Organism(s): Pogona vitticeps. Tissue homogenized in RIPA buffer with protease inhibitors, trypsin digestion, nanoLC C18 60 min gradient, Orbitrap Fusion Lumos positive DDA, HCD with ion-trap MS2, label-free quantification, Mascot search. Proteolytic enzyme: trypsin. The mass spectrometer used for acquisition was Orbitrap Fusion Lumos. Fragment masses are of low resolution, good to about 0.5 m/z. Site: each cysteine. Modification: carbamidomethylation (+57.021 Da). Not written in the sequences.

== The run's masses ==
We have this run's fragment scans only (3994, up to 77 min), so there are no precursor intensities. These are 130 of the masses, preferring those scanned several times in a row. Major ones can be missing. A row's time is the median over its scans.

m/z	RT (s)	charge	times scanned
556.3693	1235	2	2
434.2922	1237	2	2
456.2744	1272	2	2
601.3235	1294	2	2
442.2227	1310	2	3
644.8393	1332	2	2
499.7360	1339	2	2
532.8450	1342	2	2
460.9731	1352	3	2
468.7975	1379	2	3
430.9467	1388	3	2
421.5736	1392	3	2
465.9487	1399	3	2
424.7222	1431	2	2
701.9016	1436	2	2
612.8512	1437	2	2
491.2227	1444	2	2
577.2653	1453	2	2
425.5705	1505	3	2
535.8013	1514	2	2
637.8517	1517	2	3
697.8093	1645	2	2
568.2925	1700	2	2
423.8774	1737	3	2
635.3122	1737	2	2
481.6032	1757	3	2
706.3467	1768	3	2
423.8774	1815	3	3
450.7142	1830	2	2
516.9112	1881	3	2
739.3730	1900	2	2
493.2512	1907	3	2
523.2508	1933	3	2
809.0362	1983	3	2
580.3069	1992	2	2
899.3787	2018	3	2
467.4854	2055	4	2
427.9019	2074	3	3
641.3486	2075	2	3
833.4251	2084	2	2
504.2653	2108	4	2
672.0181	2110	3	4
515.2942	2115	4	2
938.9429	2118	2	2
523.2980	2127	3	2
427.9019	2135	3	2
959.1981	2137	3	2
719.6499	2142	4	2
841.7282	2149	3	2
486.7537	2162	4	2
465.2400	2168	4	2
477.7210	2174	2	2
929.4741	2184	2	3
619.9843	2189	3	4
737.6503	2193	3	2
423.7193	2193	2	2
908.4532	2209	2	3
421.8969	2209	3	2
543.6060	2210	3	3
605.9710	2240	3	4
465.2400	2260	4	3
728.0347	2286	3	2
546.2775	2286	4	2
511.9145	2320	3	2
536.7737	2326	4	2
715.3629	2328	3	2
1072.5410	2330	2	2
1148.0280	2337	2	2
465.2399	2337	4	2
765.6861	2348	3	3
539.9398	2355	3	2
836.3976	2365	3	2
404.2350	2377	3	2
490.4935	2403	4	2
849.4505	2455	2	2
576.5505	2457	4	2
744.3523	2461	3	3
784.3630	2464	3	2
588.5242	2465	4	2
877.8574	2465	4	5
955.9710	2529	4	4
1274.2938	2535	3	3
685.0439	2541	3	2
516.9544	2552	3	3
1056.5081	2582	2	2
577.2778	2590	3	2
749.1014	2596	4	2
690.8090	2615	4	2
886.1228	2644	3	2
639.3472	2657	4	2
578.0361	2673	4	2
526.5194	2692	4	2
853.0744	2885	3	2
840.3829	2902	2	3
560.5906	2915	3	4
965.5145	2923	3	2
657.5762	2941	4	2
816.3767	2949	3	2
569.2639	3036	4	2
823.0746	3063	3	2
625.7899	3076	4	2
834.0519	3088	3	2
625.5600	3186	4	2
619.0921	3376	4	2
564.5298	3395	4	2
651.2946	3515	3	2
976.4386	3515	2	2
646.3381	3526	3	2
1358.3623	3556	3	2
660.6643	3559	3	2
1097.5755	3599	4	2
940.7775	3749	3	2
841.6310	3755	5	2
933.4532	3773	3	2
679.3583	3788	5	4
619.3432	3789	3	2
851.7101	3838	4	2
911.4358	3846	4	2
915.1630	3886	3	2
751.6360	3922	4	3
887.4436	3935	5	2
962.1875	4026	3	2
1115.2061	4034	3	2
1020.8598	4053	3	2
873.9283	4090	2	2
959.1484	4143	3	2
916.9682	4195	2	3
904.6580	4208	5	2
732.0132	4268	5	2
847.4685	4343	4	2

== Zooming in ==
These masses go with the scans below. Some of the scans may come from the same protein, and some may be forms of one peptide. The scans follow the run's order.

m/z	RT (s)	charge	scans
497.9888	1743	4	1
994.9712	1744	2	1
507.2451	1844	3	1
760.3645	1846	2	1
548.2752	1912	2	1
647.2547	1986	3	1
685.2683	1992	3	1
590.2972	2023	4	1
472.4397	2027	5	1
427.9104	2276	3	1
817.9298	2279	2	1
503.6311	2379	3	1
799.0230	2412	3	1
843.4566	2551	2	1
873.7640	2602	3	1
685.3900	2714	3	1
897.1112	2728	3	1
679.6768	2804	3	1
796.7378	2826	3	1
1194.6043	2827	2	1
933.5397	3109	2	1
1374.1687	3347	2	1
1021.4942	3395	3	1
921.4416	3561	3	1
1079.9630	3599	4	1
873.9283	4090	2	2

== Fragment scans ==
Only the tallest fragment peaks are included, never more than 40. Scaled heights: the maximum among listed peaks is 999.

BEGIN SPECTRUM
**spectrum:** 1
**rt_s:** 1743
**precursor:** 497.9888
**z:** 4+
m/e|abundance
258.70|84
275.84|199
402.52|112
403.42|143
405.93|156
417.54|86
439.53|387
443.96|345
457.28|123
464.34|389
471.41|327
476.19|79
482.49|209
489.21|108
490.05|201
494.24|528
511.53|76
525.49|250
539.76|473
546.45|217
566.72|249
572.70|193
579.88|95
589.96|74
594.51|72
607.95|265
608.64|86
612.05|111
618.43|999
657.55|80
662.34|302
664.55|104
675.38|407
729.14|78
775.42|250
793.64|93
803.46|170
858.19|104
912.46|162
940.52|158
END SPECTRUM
Matches:
#1 HHEEEIHHHKEEIER - 99%
What each peak is:
546.45 y4+
675.38 y5+ +E
803.46 y6+ +K
402.52 y6++
940.52 y7+ +H
539.76 y8++ +H
607.95 y9++ +H
405.93 y9+++
664.55 y10++ +I
729.14 y11++ +E
793.64 y12++ +E
858.19 y13++ +E
618.43 y14+++ +H
662.34 b5+
775.42 b6+ +I
912.46 b7+ +H
525.49 b8++ +H

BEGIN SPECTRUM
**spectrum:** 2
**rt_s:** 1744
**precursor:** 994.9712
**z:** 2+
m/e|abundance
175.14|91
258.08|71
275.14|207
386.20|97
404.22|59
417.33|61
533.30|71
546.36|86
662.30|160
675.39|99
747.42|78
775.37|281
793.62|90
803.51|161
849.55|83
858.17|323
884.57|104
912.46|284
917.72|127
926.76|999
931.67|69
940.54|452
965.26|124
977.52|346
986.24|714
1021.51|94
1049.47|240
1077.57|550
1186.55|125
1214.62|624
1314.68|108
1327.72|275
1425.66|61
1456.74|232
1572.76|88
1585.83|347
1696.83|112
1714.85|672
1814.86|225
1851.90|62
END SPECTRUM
The same neutral mass as scan 1, in a different charge state and at about the same time. Shared peaks include scan 1's b6+, b7+, y4+, y5+, y6+, y7+, y12++ and y13++.
Matches:
#1 HHEEEIHHHKEEIER - 99%
What each peak is:
175.14 y1+ +R
417.33 y3+ +IE
546.36 y4+ +E
675.39 y5+ +E
803.51 y6+ +K
940.54 y7+ +H
1077.57 y8+ +H
1214.62 y9+ +H
1327.72 y10+ +I
1456.74 y11+ +E
1585.83 y12+ +E
793.62 y12++
1714.85 y13+ +E
858.17 y13++
1851.90 y14+ +H
926.76 y14++
275.14 b2+ +HH
404.22 b3+ +E
533.30 b4+ +E
662.30 b5+ +E
775.37 b6+ +I
912.46 b7+ +H
1049.47 b8+ +H
1186.55 b9+ +H
1314.68 b10+ +K
1572.76 b12+ +EE
1814.86 b14+ +IE
1696.83 y13-H2O+
917.72 y14-H2O++
258.08 b2-NH3+
386.20 b3-H2O+
1425.66 b11-H2O+
747.42 a6+
1021.51 a8+
986.24 p-H2O++

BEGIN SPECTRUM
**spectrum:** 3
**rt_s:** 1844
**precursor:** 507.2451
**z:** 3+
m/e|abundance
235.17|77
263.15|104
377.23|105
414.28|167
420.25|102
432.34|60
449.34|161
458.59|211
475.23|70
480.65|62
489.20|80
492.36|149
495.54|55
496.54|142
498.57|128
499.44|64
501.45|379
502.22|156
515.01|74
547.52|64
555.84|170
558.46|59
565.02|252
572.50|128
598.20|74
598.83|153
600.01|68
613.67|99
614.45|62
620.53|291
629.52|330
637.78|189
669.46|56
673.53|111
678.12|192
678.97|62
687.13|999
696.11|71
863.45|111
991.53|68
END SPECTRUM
Matches:
#1 FDEHKNEKDMVK - 99%
What each peak is:
377.23 y3+ +MVK
492.36 y4+ +D
863.45 y7+ +NEK
432.34 y7++
991.53 y8+ +K
496.54 y8++
565.02 y9++ +H
629.52 y10++ +E
687.13 y11++ +D
263.15 b2+ +FD
515.01 b8++
572.50 b9++ +D
637.78 b10++ +M
475.23 y4-NH3+
555.84 y9-H2O++
235.17 a2+
458.59 y11+++ or b11+++
620.53 y5+ or y10-H2O++
501.45 p-H2O+++

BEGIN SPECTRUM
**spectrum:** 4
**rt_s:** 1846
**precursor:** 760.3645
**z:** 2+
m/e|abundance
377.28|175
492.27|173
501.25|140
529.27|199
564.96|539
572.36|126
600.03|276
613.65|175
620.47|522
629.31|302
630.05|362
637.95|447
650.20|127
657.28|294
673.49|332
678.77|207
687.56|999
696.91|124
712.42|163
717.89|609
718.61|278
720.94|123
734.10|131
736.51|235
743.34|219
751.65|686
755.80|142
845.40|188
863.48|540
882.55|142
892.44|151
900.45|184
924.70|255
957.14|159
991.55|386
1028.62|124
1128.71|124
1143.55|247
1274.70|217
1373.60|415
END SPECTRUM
Same neutral mass as scan 3, at another charge and at about the same time. Shared peaks include that scan's b9++, b10++, y3+, y4+, y7+, y8+ and y9++.
Matches:
#1 FDEHKNEKDMVK - 99%
What each peak is:
377.28 y3+ +MVK
492.27 y4+ +D
620.47 y5+ +K
863.48 y7+ +NE
991.55 y8+ +K
1128.71 y9+ +H
564.96 y9++
529.27 b4+
657.28 b5+ +K
900.45 b7+ +NE
1028.62 b8+ +K
1143.55 b9+ +D
572.36 b9++
1274.70 b10+ +M
637.95 b10++
1373.60 b11+ +V
845.40 y7-H2O+
501.25 a4+
629.31 y10++ or a5+
751.65 p-H2O++

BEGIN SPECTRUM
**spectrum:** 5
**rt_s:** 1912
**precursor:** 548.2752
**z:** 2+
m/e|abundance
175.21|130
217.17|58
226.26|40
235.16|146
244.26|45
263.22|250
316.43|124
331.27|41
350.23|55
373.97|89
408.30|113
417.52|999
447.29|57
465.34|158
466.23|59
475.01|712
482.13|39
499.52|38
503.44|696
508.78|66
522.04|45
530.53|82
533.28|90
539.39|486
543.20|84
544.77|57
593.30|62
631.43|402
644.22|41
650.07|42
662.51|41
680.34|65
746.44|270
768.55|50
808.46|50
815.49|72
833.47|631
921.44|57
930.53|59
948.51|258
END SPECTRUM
Matches:
#1 FDSDKSGAIR - 99%
What each peak is:
175.21 y1+ +R
503.44 y5+
631.43 y6+ +K
316.43 y6++
746.44 y7+ +D
373.97 y7++
833.47 y8+ +S
417.52 y8++
948.51 y9+ +D
475.01 y9++
263.22 b2+ +FD
350.23 b3+ +S
465.34 b4+ +D
593.30 b5+ +K
680.34 b6+ +S
808.46 b8+ +GA
921.44 b9+ +I
815.49 y8-H2O+
408.30 y8-H2O++
930.53 y9-H2O+
447.29 b4-H2O+
235.16 a2+
539.39 p-H2O++
466.23 b4+ isotope

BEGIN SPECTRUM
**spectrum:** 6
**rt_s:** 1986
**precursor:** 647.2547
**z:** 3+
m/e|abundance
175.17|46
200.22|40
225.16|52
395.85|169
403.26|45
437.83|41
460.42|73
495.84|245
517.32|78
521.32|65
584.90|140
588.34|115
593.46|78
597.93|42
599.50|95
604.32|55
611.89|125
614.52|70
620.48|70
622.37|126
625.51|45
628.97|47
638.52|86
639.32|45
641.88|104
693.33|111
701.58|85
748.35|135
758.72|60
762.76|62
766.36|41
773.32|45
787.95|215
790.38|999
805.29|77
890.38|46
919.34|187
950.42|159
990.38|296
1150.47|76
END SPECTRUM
Matches:
#1 SHYEACGNACPATCADR - 99%
What each peak is:
175.17 y1+ +R
521.32 y4+ +CAD
622.37 y5+ +T
693.33 y6+ +A
790.38 y7+ +P
395.85 y7++
950.42 y8+ +C
225.16 b2+ +SH
517.32 b4+ +YE
588.34 b5+ +A
748.35 b6+ +C
805.29 b7+ +G
403.26 b7++
919.34 b8+ +N
460.42 b8++
990.38 b9+ +A
495.84 b9++
1150.47 b10+ +C
604.32 y5-H2O+
773.32 y7-NH3+
701.58 b13-H2O++

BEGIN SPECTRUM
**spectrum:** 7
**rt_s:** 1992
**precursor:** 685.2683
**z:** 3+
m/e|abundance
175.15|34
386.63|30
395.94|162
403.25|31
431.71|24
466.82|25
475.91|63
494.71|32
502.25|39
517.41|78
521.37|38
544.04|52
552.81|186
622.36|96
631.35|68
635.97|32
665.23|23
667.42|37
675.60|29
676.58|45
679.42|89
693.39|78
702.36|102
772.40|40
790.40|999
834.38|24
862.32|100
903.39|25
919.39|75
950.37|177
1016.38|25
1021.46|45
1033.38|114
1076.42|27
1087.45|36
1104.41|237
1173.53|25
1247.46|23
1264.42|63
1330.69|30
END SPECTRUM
Against scan 6, the neutral mass is about 114.04 Da heavier. Recurring here: scan 6's y1+, y4+, y5+, y6+, y7+, y7++ and y8+. Shifted by that mass: that scan's b4+ to 631.35 (b5+ here), b5+ to 702.36 (b6+ here), b6+ to 862.32 (b7+ here), b7+ to 919.39 (b8+ here), b8+ to 1033.38 (b9+ here).
Matches:
#1 NSHYEACGNACPATCADR - 99%
What each peak is:
175.15 y1+ +R
521.37 y4+ +CAD
622.36 y5+ +T
693.39 y6+ +A
790.40 y7+ +P
395.94 y7++
950.37 y8+ +C
475.91 y8++
1021.46 y9+ +A
502.25 b4+
631.35 b5+ +E
702.36 b6+ +A
862.32 b7+ +C
431.71 b7++
919.39 b8+ +G
1033.38 b9+ +N
517.41 b9++
1104.41 b10+ +A
552.81 b10++
1264.42 b11+ +C
772.40 y7-H2O+
1016.38 b9-NH3+
1087.45 b10-NH3+
1247.46 b11-NH3+
834.38 a7+
679.42 p-H2O+++

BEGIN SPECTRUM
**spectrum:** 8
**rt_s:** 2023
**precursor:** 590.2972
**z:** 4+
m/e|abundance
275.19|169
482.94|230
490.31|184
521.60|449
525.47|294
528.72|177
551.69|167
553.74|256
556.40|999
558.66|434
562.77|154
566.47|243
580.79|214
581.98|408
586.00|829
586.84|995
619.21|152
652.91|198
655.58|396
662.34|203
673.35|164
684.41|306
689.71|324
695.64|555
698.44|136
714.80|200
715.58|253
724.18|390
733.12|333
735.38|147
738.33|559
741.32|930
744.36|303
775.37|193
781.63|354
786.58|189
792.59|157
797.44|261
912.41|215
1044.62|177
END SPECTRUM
Against scan 2, the neutral mass is about 369.23 Da heavier. Shared peaks include scan 2's b5+, b6+ and b7+. Moved by the same mass: scan 2's y3+ to 786.58 (y6+ here), y5+ to 1044.62 (y8+ here).
Matches:
#1 HHEEEIHHHKEEIERLQK - 99%
What each peak is:
673.35 y5+
786.58 y6+ +I
1044.62 y8+ +EE
586.84 y9++ +K
655.58 y10++ +H
724.18 y11++ +H
482.94 y11+++
792.59 y12++ +H
528.72 y12+++
566.47 y13+++ +I
741.32 y17+++
662.34 b5+
775.37 b6+ +I
912.41 b7+ +H
525.47 b8++ +H
562.77 b13+++
738.33 b17+++
275.19 y2+ or b2+
695.64 y16+++ or b16+++
586.00 p-H2O++++

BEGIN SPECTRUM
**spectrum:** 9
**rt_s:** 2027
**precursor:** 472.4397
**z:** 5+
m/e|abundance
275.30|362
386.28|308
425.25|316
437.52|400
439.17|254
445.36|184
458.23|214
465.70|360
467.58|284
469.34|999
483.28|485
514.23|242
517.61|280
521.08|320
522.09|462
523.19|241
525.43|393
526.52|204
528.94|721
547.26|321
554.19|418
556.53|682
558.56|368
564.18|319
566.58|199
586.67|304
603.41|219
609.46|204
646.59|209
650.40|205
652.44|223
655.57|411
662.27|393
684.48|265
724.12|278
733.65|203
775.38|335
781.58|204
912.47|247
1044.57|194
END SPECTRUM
Same neutral mass as scan 8, at another charge and at about the same time. Shared peaks include scan 8's b7+, y8+, y9++, y10++, y11++, y11+++, y12+++ and y13+++.
Matches:
#1 HHEEEIHHHKEEIERLQK - 99%
What each peak is:
275.30 y2+ +QK
1044.57 y8+
586.67 y9++ +K
655.57 y10++ +H
437.52 y10+++
724.12 y11++ +H
483.28 y11+++
528.94 y12+++ +H
566.58 y13+++ +I
609.46 y14+++ +E
662.27 b5+
775.38 b6+ +I
912.47 b7+ +H
439.17 b10+++ +HHK
646.59 y10-H2O++ or y15-H2O+++

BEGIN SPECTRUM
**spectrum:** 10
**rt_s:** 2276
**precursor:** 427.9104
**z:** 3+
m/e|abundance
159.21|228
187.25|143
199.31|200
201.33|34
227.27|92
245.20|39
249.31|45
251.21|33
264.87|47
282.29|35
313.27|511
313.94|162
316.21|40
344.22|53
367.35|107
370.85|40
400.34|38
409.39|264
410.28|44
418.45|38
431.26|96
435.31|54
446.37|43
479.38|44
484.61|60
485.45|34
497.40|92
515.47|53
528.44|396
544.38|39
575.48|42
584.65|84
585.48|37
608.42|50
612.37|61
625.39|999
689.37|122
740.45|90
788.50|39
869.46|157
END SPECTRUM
Matches:
#1 ILSVEDPPQRK - 99%
What each peak is:
431.26 y3+ +QRK
264.87 y4++ +P
625.39 y5+ +P
313.27 y5++
740.45 y6+ +D
370.85 y6++
869.46 y7+ +E
435.31 y7++
584.65 y10++ +LSV
227.27 b2+ +IL
199.31 a2+
528.44 y4+ or y9++

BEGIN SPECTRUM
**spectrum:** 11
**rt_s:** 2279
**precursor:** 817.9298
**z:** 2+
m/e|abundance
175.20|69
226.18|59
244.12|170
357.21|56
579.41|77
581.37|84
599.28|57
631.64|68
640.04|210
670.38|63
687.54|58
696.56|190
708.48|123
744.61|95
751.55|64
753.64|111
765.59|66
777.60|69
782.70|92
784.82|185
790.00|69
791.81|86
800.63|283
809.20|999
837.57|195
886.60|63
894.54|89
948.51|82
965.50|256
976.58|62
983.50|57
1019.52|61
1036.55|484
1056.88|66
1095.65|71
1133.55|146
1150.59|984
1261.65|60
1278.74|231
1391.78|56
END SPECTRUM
Matches:
#1 ENLKNAQEEYIKR - 99%
What each peak is:
175.20 y1+ +R
579.41 y4+ +YIK
708.48 y5+ +E
837.57 y6+ +E
965.50 y7+ +Q
1036.55 y8+ +A
1150.59 y9+ +N
1278.74 y10+ +K
640.04 y10++
1391.78 y11+ +L
696.56 y11++
753.64 y12++ +N
244.12 b2+ +EN
357.21 b3+ +L
599.28 b5+ +KN
670.38 b6+ +A
948.51 y7-NH3+
1019.52 y8-NH3+
1133.55 y9-NH3+
1261.65 y10-NH3+
687.54 y11-H2O++
744.61 y12-H2O++
226.18 b2-H2O+
581.37 b5-H2O+
809.20 p-H2O++

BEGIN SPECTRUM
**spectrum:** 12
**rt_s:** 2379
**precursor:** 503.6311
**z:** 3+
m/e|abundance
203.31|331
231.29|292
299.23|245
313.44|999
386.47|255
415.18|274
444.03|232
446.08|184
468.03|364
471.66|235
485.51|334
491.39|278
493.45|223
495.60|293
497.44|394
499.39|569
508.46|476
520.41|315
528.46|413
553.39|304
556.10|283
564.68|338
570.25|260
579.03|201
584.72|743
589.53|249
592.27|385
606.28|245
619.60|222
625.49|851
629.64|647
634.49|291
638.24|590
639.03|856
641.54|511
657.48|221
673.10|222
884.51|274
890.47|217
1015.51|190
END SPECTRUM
Matches:
#1 VKILSVEDPPQRK - 90%
What each peak is:
528.46 y4+
625.49 y5+ +P
584.72 y10++
641.54 y11++ +I
884.51 b8+
491.39 b9++ +P
673.10 b12-H2O++
313.44 a3+ or y5++

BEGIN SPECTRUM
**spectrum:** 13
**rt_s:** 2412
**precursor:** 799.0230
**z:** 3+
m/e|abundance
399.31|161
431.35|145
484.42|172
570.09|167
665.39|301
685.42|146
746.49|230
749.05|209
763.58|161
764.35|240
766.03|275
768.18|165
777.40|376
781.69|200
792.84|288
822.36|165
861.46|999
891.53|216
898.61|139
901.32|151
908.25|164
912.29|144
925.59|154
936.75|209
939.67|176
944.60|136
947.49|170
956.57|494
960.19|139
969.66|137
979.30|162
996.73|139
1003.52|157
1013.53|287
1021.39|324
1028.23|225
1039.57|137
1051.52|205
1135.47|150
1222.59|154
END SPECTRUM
Matches:
#1 LKELPGCSAGCSNCPVCSAAEK - 99%
What each peak is:
665.39 y6+
764.35 y7+ +V
861.46 y8+ +P
431.35 y8++
1021.39 y9+ +C
1135.47 y10+ +N
1222.59 y11+ +S
908.25 y17++
484.42 b4+
1013.53 b10+
768.18 b14++
1003.52 y9-H2O+
1051.52 b20-H2O++
956.57 b9+ or y18++

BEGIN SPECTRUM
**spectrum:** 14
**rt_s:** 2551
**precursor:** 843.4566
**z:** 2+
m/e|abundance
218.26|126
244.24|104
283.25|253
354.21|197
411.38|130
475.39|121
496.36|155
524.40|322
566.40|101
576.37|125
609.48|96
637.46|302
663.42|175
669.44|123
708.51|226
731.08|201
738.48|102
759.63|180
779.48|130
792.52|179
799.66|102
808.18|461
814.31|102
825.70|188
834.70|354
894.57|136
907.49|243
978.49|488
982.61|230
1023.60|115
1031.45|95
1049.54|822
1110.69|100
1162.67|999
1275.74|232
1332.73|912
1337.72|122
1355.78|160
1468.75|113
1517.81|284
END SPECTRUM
Matches:
#1 APGKGILAADESTGSIAK - 99%
What each peak is:
218.26 y2+ +AK
475.39 y5+ +GSI
576.37 y6+ +T
663.42 y7+ +S
792.52 y8+ +E
907.49 y9+ +D
978.49 y10+ +A
1049.54 y11+ +A
1162.67 y12+ +L
1275.74 y13+ +I
1332.73 y14+ +G
731.08 y15++ +K
1517.81 y16+ +G
759.63 y16++
808.18 y17++ +P
354.21 b4+
411.38 b5+ +G
524.40 b6+ +I
637.46 b7+ +L
708.51 b8+ +A
779.48 b9+ +A
894.57 b10+ +D
1023.60 b11+ +E
1110.69 b12+ +S
1355.78 b15+ +TGS
1468.75 b16+ +I
1337.72 b15-H2O+
496.36 a6+
609.48 a7+
834.70 p-H2O++

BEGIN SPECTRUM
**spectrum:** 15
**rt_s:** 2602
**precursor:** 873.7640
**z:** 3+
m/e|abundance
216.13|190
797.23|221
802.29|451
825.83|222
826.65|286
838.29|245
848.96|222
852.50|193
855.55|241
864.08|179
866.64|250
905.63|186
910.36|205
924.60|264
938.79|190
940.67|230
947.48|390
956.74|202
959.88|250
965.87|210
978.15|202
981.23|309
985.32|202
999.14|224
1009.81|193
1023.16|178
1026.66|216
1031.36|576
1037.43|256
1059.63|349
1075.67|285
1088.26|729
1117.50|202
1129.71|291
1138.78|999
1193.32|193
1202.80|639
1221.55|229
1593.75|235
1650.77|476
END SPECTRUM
Matches:
#1 SQKTGGPVDVGPEYEKNMNEQIAK - 90%
What each peak is:
947.48 y8+
1075.67 y9+ +K
1593.75 y13+
797.23 y13++
1650.77 y14+ +G
825.83 y14++
1031.36 y18++
1059.63 y19++ +G
1088.26 y20++ +G
1138.78 y21++ +T
1202.80 y22++ +K
802.29 y22+++
216.13 b2+ +SQ
1026.66 b11+
959.88 b18++
866.64 y15-H2O++
1129.71 y21-H2O++
852.50 b9-H2O+

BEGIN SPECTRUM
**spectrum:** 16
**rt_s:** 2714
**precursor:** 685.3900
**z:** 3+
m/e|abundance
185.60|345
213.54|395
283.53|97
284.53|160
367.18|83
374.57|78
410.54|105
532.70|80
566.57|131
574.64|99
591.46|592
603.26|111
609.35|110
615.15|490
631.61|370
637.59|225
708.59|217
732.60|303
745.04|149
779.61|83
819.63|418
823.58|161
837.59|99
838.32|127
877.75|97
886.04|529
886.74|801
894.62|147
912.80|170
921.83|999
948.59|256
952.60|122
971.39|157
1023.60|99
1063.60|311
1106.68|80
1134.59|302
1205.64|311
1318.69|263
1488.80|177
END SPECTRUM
Matches:
#1 IVAPGKGILAADESTGSIAKR - 99%
What each peak is:
374.57 y3+ +AKR
574.64 y5+ +SI
631.61 y6+ +G
732.60 y7+ +T
367.18 y7++
819.63 y8+ +S
410.54 y8++
948.59 y9+ +E
1063.60 y10+ +D
532.70 y10++
1134.59 y11+ +A
1205.64 y12+ +A
603.26 y12++
1318.69 y13+ +L
1488.80 y15+ +GI
745.04 y15++
837.59 y17++ +GK
886.04 y18++ +P
591.46 y18+++
921.83 y19++ +A
615.15 y19+++
971.39 y20++ +V
213.54 b2+ +IV
566.57 b6+
1106.68 b12+
912.80 y19-H2O++
708.59 a8+

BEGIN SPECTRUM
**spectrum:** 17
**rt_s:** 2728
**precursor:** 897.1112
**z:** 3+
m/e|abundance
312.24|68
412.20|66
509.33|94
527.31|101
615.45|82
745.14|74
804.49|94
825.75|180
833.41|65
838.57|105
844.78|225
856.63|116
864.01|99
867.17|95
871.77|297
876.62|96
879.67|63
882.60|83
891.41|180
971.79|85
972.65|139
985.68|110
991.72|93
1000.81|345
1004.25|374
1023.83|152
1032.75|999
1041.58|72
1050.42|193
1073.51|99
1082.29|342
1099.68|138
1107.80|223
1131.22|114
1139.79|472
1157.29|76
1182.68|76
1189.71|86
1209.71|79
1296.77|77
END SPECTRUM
Matches:
#1 TGGPVDVGPEYEKNM[Oxidation]NEQIAKLQR - 90%
What each peak is:
615.45 y5+
856.63 y7+ +QI
985.68 y8+ +E
1099.68 y9+ +N
745.14 y12++ +KNM[Oxidation]
1004.25 y16++
1032.75 y17++ +G
1082.29 y18++ +V
1139.79 y19++ +D
825.75 y21+++ +PV
412.20 b5+
527.31 b6+ +D
1073.51 b20++
509.33 b6-H2O+
972.65 b18-H2O++
844.78 y22+++ or b16-NH3++

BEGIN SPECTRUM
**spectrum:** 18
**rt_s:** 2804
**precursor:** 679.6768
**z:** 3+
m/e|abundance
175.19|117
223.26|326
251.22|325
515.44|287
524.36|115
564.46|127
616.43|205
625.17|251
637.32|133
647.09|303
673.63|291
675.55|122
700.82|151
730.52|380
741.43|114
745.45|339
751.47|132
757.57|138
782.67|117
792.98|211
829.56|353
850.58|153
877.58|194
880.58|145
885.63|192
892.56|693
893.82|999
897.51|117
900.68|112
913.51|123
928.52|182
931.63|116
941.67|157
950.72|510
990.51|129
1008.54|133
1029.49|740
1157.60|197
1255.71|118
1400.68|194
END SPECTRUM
Matches:
#1 HLSDAINEKHFEQAIER - 99%
What each peak is:
175.19 y1+ +R
616.43 y5+
745.45 y6+ +E
892.56 y7+ +F
1029.49 y8+ +H
515.44 y8++
1157.60 y9+ +K
1400.68 y11+ +NE
700.82 y11++
757.57 y12++ +I
792.98 y13++ +A
850.58 y14++ +D
893.82 y15++ +S
950.72 y16++ +L
251.22 b2+ +HL
524.36 b5+ +SDA
637.32 b6+ +I
751.47 b7+ +N
880.58 b8+ +E
1008.54 b9+ +K
647.09 b11++ +HF
941.67 y16-H2O++
990.51 b9-H2O+
564.46 b10-H2O++
223.26 a2+

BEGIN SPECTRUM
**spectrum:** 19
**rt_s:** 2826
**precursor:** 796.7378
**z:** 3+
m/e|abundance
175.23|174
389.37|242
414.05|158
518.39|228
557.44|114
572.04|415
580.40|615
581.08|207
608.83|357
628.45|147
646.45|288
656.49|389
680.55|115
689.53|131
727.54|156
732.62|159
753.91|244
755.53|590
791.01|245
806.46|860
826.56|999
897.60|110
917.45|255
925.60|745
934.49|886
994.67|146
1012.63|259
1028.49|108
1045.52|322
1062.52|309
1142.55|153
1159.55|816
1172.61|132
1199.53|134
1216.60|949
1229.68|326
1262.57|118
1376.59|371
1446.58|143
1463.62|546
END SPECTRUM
Matches:
#1 KLVSEVVAVSCGPQQCQETIR - 99%
What each peak is:
175.23 y1+ +R
389.37 y3+ +TI
518.39 y4+ +E
646.45 y5+ +Q
806.46 y6+ +C
934.49 y7+ +Q
1062.52 y8+ +Q
1159.55 y9+ +P
580.40 y9++
1216.60 y10+ +G
608.83 y10++
1376.59 y11+ +C
1463.62 y12+ +S
732.62 y12++
557.44 b5+
656.49 b6+ +V
755.53 b7+ +V
826.56 b8+ +A
414.05 b8++
925.60 b9+ +V
1012.63 b10+ +S
1172.61 b11+ +C
1229.68 b12+ +G
917.45 y7-NH3+
1045.52 y8-NH3+
1142.55 y9-NH3+
994.67 b10-H2O+
727.54 a7+
897.60 a9+
628.45 a6+ or y5-H2O+
791.01 p-H2O+++

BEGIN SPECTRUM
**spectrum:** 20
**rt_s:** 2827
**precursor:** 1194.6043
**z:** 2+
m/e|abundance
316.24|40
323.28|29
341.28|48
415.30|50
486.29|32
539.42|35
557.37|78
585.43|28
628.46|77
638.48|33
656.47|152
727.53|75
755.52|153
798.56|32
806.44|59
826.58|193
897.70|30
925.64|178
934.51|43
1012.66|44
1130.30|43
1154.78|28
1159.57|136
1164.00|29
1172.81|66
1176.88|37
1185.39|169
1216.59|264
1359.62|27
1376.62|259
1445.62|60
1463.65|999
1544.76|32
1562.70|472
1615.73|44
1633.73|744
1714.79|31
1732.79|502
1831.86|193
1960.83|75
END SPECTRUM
The same neutral mass as scan 19, at another charge and at about the same time. Recurring here: scan 19's b10+, b11+, y6+, y7+, y9+, y10+, y11+ and y12+.
Matches:
#1 KLVSEVVAVSCGPQQCQETIR - 99%
What each peak is:
806.44 y6+
934.51 y7+ +Q
1159.57 y9+ +PQ
1216.59 y10+ +G
1376.62 y11+ +C
1463.65 y12+ +S
1562.70 y13+ +V
1633.73 y14+ +A
1732.79 y15+ +V
1831.86 y16+ +V
1960.83 y17+ +E
341.28 b3+ +KLV
557.37 b5+ +SE
656.47 b6+ +V
755.52 b7+ +V
826.58 b8+ +A
925.64 b9+ +V
1012.66 b10+ +S
1172.81 b11+ +C
1359.62 y11-NH3+
1445.62 y12-H2O+
1544.76 y13-H2O+
1615.73 y14-H2O+
1714.79 y15-H2O+
323.28 b3-H2O+
539.42 b5-H2O+
638.48 b6-H2O+
1154.78 b11-H2O+
727.53 a7+
798.56 a8+
897.70 a9+
1185.39 p-H2O++

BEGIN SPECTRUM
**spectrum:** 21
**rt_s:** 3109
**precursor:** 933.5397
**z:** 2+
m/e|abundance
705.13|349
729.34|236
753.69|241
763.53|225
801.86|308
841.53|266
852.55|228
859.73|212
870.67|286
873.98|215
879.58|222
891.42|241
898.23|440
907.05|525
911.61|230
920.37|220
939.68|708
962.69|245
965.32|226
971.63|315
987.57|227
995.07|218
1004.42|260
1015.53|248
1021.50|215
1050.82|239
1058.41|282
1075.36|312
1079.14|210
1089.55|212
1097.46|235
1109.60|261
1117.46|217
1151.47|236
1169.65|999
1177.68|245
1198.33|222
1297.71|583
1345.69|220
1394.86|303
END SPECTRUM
Matches:
#1 KIEVVKPSDLGVDLTPR - 90%
What each peak is:
870.67 y8+
1169.65 y11+ +PSD
1297.71 y12+ +K
1109.60 b10+
852.55 y8-H2O+

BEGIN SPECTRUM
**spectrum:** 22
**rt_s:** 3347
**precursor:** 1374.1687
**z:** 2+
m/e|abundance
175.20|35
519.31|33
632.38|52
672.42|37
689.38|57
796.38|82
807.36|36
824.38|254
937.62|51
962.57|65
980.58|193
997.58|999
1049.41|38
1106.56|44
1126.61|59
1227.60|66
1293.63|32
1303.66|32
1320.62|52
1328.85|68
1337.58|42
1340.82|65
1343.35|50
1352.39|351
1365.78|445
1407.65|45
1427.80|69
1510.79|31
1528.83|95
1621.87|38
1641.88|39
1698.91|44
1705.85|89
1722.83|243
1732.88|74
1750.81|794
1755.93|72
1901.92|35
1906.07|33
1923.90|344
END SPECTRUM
Matches:
#1 SGRFSCEPAGGLTSLTEPPNGPGFGVR - 99%
What each peak is:
175.20 y1+ +R
632.38 y6+
689.38 y7+ +G
997.58 y10+ +PPN
1126.61 y11+ +E
1227.60 y12+ +T
1340.82 y13+ +L
1427.80 y14+ +S
1528.83 y15+ +T
1641.88 y16+ +L
1698.91 y17+ +G
1755.93 y18+ +G
1923.90 y20+ +PA
962.57 y20++
824.38 b7+
1049.41 b10+ +PAG
1106.56 b11+ +G
1320.62 b13+ +LT
1407.65 b14+ +S
1621.87 b16+ +LT
1750.81 b17+ +E
672.42 y7-NH3+
980.58 y10-NH3+
1510.79 y15-H2O+
1906.07 y20-H2O+
807.36 b7-NH3+
1303.66 b13-NH3+
1732.88 b17-H2O+
796.38 a7+
1722.83 a17+

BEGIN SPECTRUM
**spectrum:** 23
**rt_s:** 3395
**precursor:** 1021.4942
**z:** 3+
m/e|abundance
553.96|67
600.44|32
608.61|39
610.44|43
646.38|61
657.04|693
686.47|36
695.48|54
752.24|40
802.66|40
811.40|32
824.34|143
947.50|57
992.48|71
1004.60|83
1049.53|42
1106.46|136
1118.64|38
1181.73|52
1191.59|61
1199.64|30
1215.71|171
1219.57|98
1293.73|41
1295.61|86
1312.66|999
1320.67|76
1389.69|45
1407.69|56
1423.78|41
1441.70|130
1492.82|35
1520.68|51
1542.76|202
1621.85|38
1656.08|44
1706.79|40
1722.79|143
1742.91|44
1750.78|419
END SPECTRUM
Compared with scan 22, the neutral mass is about 315.14 Da heavier. The peaks in common include scan 22's b7+, b11+, b13+, b14+, b16+ and b17+. Moved by the same mass: scan 22's y6+ to 947.50 (y9+ here), y7+ to 1004.60 (y10+ here), y10+ to 1312.66 (y13+ here), y11+ to 1441.70 (y14+ here), y12+ to 1542.76 (y15+ here).
Matches:
#1 SGRFSCEPAGGLTSLTEPPNGPGFGVRSDL - 99%
What each peak is:
646.38 y6+
947.50 y9+ +PGF
1004.60 y10+ +G
1118.64 y11+ +N
1215.71 y12+ +P
1312.66 y13+ +P
657.04 y13++
1441.70 y14+ +E
1542.76 y15+ +T
1742.91 y17+ +SL
824.34 b7+
992.48 b9+ +PA
1106.46 b11+ +GG
553.96 b11++
1219.57 b12+ +L
610.44 b12++
1320.67 b13+ +T
1407.69 b14+ +S
1520.68 b15+ +L
1621.85 b16+ +T
811.40 b16++
1750.78 b17+ +E
1295.61 y13-NH3+
1423.78 y14-H2O+
1389.69 b14-H2O+
1191.59 a12+
1722.79 a17+

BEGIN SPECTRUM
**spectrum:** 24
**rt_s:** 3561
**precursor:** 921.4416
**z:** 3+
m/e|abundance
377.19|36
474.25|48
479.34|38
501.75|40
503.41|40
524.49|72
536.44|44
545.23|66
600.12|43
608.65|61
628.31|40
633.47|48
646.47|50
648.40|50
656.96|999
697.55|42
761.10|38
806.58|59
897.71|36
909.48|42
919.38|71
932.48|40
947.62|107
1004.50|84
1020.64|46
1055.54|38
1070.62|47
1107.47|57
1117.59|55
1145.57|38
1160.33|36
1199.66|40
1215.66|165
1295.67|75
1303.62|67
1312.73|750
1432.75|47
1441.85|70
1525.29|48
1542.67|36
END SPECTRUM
Relative to scan 23, the neutral mass is about 300.16 Da lighter. Recurring here: scan 23's y6+, y9+, y10+, y12+, y13+, y13++, y14+ and y15+. Moved by the same mass: that scan's b11+ to 806.58 (b8+ here), b12+ to 919.38 (b9+ here), b13+ to 1020.64 (b10+ here), b14+ to 1107.47 (b11+ here).
Matches:
#1 FSCEPAGGLTSLTEPPNGPGFGVRSDL - 90%
What each peak is:
646.47 y6+
947.62 y9+ +PGF
1004.50 y10+ +G
1215.66 y12+ +PN
608.65 y12++
1312.73 y13+ +P
656.96 y13++
1441.85 y14+ +E
1542.67 y15+ +T
806.58 b8+
919.38 b9+ +L
1020.64 b10+ +T
1107.47 b11+ +S
377.19 b3-H2O+
1303.62 b13-H2O+
1432.75 b14-H2O+

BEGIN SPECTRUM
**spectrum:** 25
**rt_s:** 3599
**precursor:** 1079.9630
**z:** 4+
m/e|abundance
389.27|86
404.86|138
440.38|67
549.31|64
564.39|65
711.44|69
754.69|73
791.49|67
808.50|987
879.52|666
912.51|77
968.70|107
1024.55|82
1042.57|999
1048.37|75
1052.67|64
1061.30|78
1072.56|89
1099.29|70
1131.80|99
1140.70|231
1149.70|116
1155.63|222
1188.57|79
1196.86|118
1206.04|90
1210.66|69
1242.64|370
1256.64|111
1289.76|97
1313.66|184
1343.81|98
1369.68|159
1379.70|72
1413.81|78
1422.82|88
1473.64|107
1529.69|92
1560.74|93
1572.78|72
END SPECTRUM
Matches:
#1 TASFCPISCPANSHYEICTTLCDASCASLYAPFQCTR - 90%
What each peak is:
564.39 y4+
711.44 y5+ +F
808.50 y6+ +P
404.86 y6++
879.52 y7+ +A
440.38 y7++
1042.57 y8+ +Y
1155.63 y9+ +L
1242.64 y10+ +S
1313.66 y11+ +A
1473.64 y12+ +C
1560.74 y13+ +S
1061.30 y18++
968.70 b17++
1048.37 b18++ +C
1099.29 b19++ +T
1149.70 b20++ +T
1206.04 b21++ +L
1343.81 b23++ +CD
1422.82 b25++ +AS
791.49 y6-NH3+
389.27 b4-H2O+
549.31 b5-H2O+
1140.70 b20-H2O++
1413.81 b25-H2O++
1572.78 b28-H2O++
1024.55 b9+ or y8-H2O+

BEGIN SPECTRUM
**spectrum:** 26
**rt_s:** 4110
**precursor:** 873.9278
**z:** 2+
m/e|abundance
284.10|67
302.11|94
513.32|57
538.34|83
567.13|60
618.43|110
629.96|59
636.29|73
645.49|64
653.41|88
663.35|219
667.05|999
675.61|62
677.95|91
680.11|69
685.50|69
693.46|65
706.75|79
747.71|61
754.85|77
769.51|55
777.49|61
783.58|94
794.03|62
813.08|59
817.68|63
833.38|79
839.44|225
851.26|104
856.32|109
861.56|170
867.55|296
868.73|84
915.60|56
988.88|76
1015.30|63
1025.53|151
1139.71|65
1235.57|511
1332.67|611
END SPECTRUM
Matches:
#1 EGDLPPLWWDYVTR - 99%
What each peak is:
538.34 y4+
653.41 y5+ +D
839.44 y6+ +W
1025.53 y7+ +W
513.32 y7++
1235.57 y9+ +PL
618.43 y9++
1332.67 y10+ +P
667.05 y10++
302.11 b3+ +EGD
636.29 y5-NH3+
284.10 b3-H2O+

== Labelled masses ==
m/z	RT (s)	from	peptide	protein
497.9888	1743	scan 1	HHEEEIHHHKEEIER	ATP5IF1
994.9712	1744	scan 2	HHEEEIHHHKEEIER	ATP5IF1
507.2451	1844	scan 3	FDEHKNEKDMVK	NDUFB9
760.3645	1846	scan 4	FDEHKNEKDMVK	NDUFB9
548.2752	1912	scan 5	FDSDKSGAIR	ATP5IF1
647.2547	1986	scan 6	SHYEACGNACPATCADR	IgGFc-binding protein-like (A0A6J0VEL6)
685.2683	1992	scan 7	NSHYEACGNACPATCADR	IgGFc-binding protein-like (A0A6J0VEL6)
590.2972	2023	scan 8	HHEEEIHHHKEEIERLQK	ATP5IF1
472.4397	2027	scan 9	HHEEEIHHHKEEIERLQK	ATP5IF1
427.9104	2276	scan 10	ILSVEDPPQRK	ETFB
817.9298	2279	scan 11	ENLKNAQEEYIKR	ALDOA
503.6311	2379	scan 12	VKILSVEDPPQRK	ETFB
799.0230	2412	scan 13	LKELPGCSAGCSNCPVCSAAEK	IgGFc-binding protein-like (A0A6J0VEL6)
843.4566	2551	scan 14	APGKGILAADESTGSIAK	ALDOA
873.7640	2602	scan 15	SQKTGGPVDVGPEYEKNMNEQIAK	ATP5PF
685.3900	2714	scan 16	IVAPGKGILAADESTGSIAKR	ALDOA
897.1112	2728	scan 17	TGGPVDVGPEYEKNM[Oxidation]NEQIAKLQR	ATP5PF
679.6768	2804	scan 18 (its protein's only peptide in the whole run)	HLSDAINEKHFEQAIER	AFG3L2 (rests on one peptide)
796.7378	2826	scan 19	KLVSEVVAVSCGPQQCQETIR	ETFB
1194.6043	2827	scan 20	KLVSEVVAVSCGPQQCQETIR	ETFB
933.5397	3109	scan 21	KIEVVKPSDLGVDLTPR	ETFB
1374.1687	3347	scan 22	SGRFSCEPAGGLTSLTEPPNGPGFGVR	NDUFV2
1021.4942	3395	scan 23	SGRFSCEPAGGLTSLTEPPNGPGFGVRSDL	NDUFV2
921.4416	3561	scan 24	FSCEPAGGLTSLTEPPNGPGFGVRSDL	NDUFV2
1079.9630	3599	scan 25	TASFCPISCPANSHYEICTTLCDASCASLYAPFQCTR	IgGFc-binding protein-like (A0A6J0VEL6)
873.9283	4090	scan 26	EGDLPPLWWDYVTR	NDUFB9

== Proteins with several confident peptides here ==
- Scans 1, 2, 5, 8 and 9: 3 peptides of ATPase inhibitor, mitochondrial (ATP5IF1, A0A6J0V3U2). These scans cover residues 32-41 and 73-90 of its 106 residues.
- Scans 3, 4 and 26: 2 peptides of NADH dehydrogenase [ubiquinone] 1 beta subcomplex subunit 9 (NDUFB9, A0A6J0TX65). These scans cover residues 43-54 and 155-168 of its 174 residues.
- Scans 6, 7, 13 and 25: 4 peptides of IgGFc-binding protein-like (LOC110091486, A0A6J0VEL6). These scans cover residues 448-465, 731-752 and 1214-1250 of its 1505 residues.
- Scans 10, 12, 19, 20 and 21: 4 peptides of Electron transfer flavoprotein subunit beta (ETFB, A0ABM5ET46). These scans cover residues 58-78 and 207-236 of its 257 residues.
- Scans 11, 14 and 16: 3 peptides of Fructose-bisphosphate aldolase (ALDOA, A0A6J0U140). These scans cover residues 23-43 and 319-331 of its 364 residues.
- Scans 15 and 17: 2 peptides of ATP synthase-coupling factor 6, mitochondrial (ATP5PF, A0A6J0T9P9). These scans cover residues 56-82 of its 107 residues.
- Scans 22, 23 and 24: 3 peptides of NADH dehydrogenase [ubiquinone] flavoprotein 2, mitochondrial (NDUFV2, A0A6J0TPX2). These scans cover residues 216-245 of its 245 residues.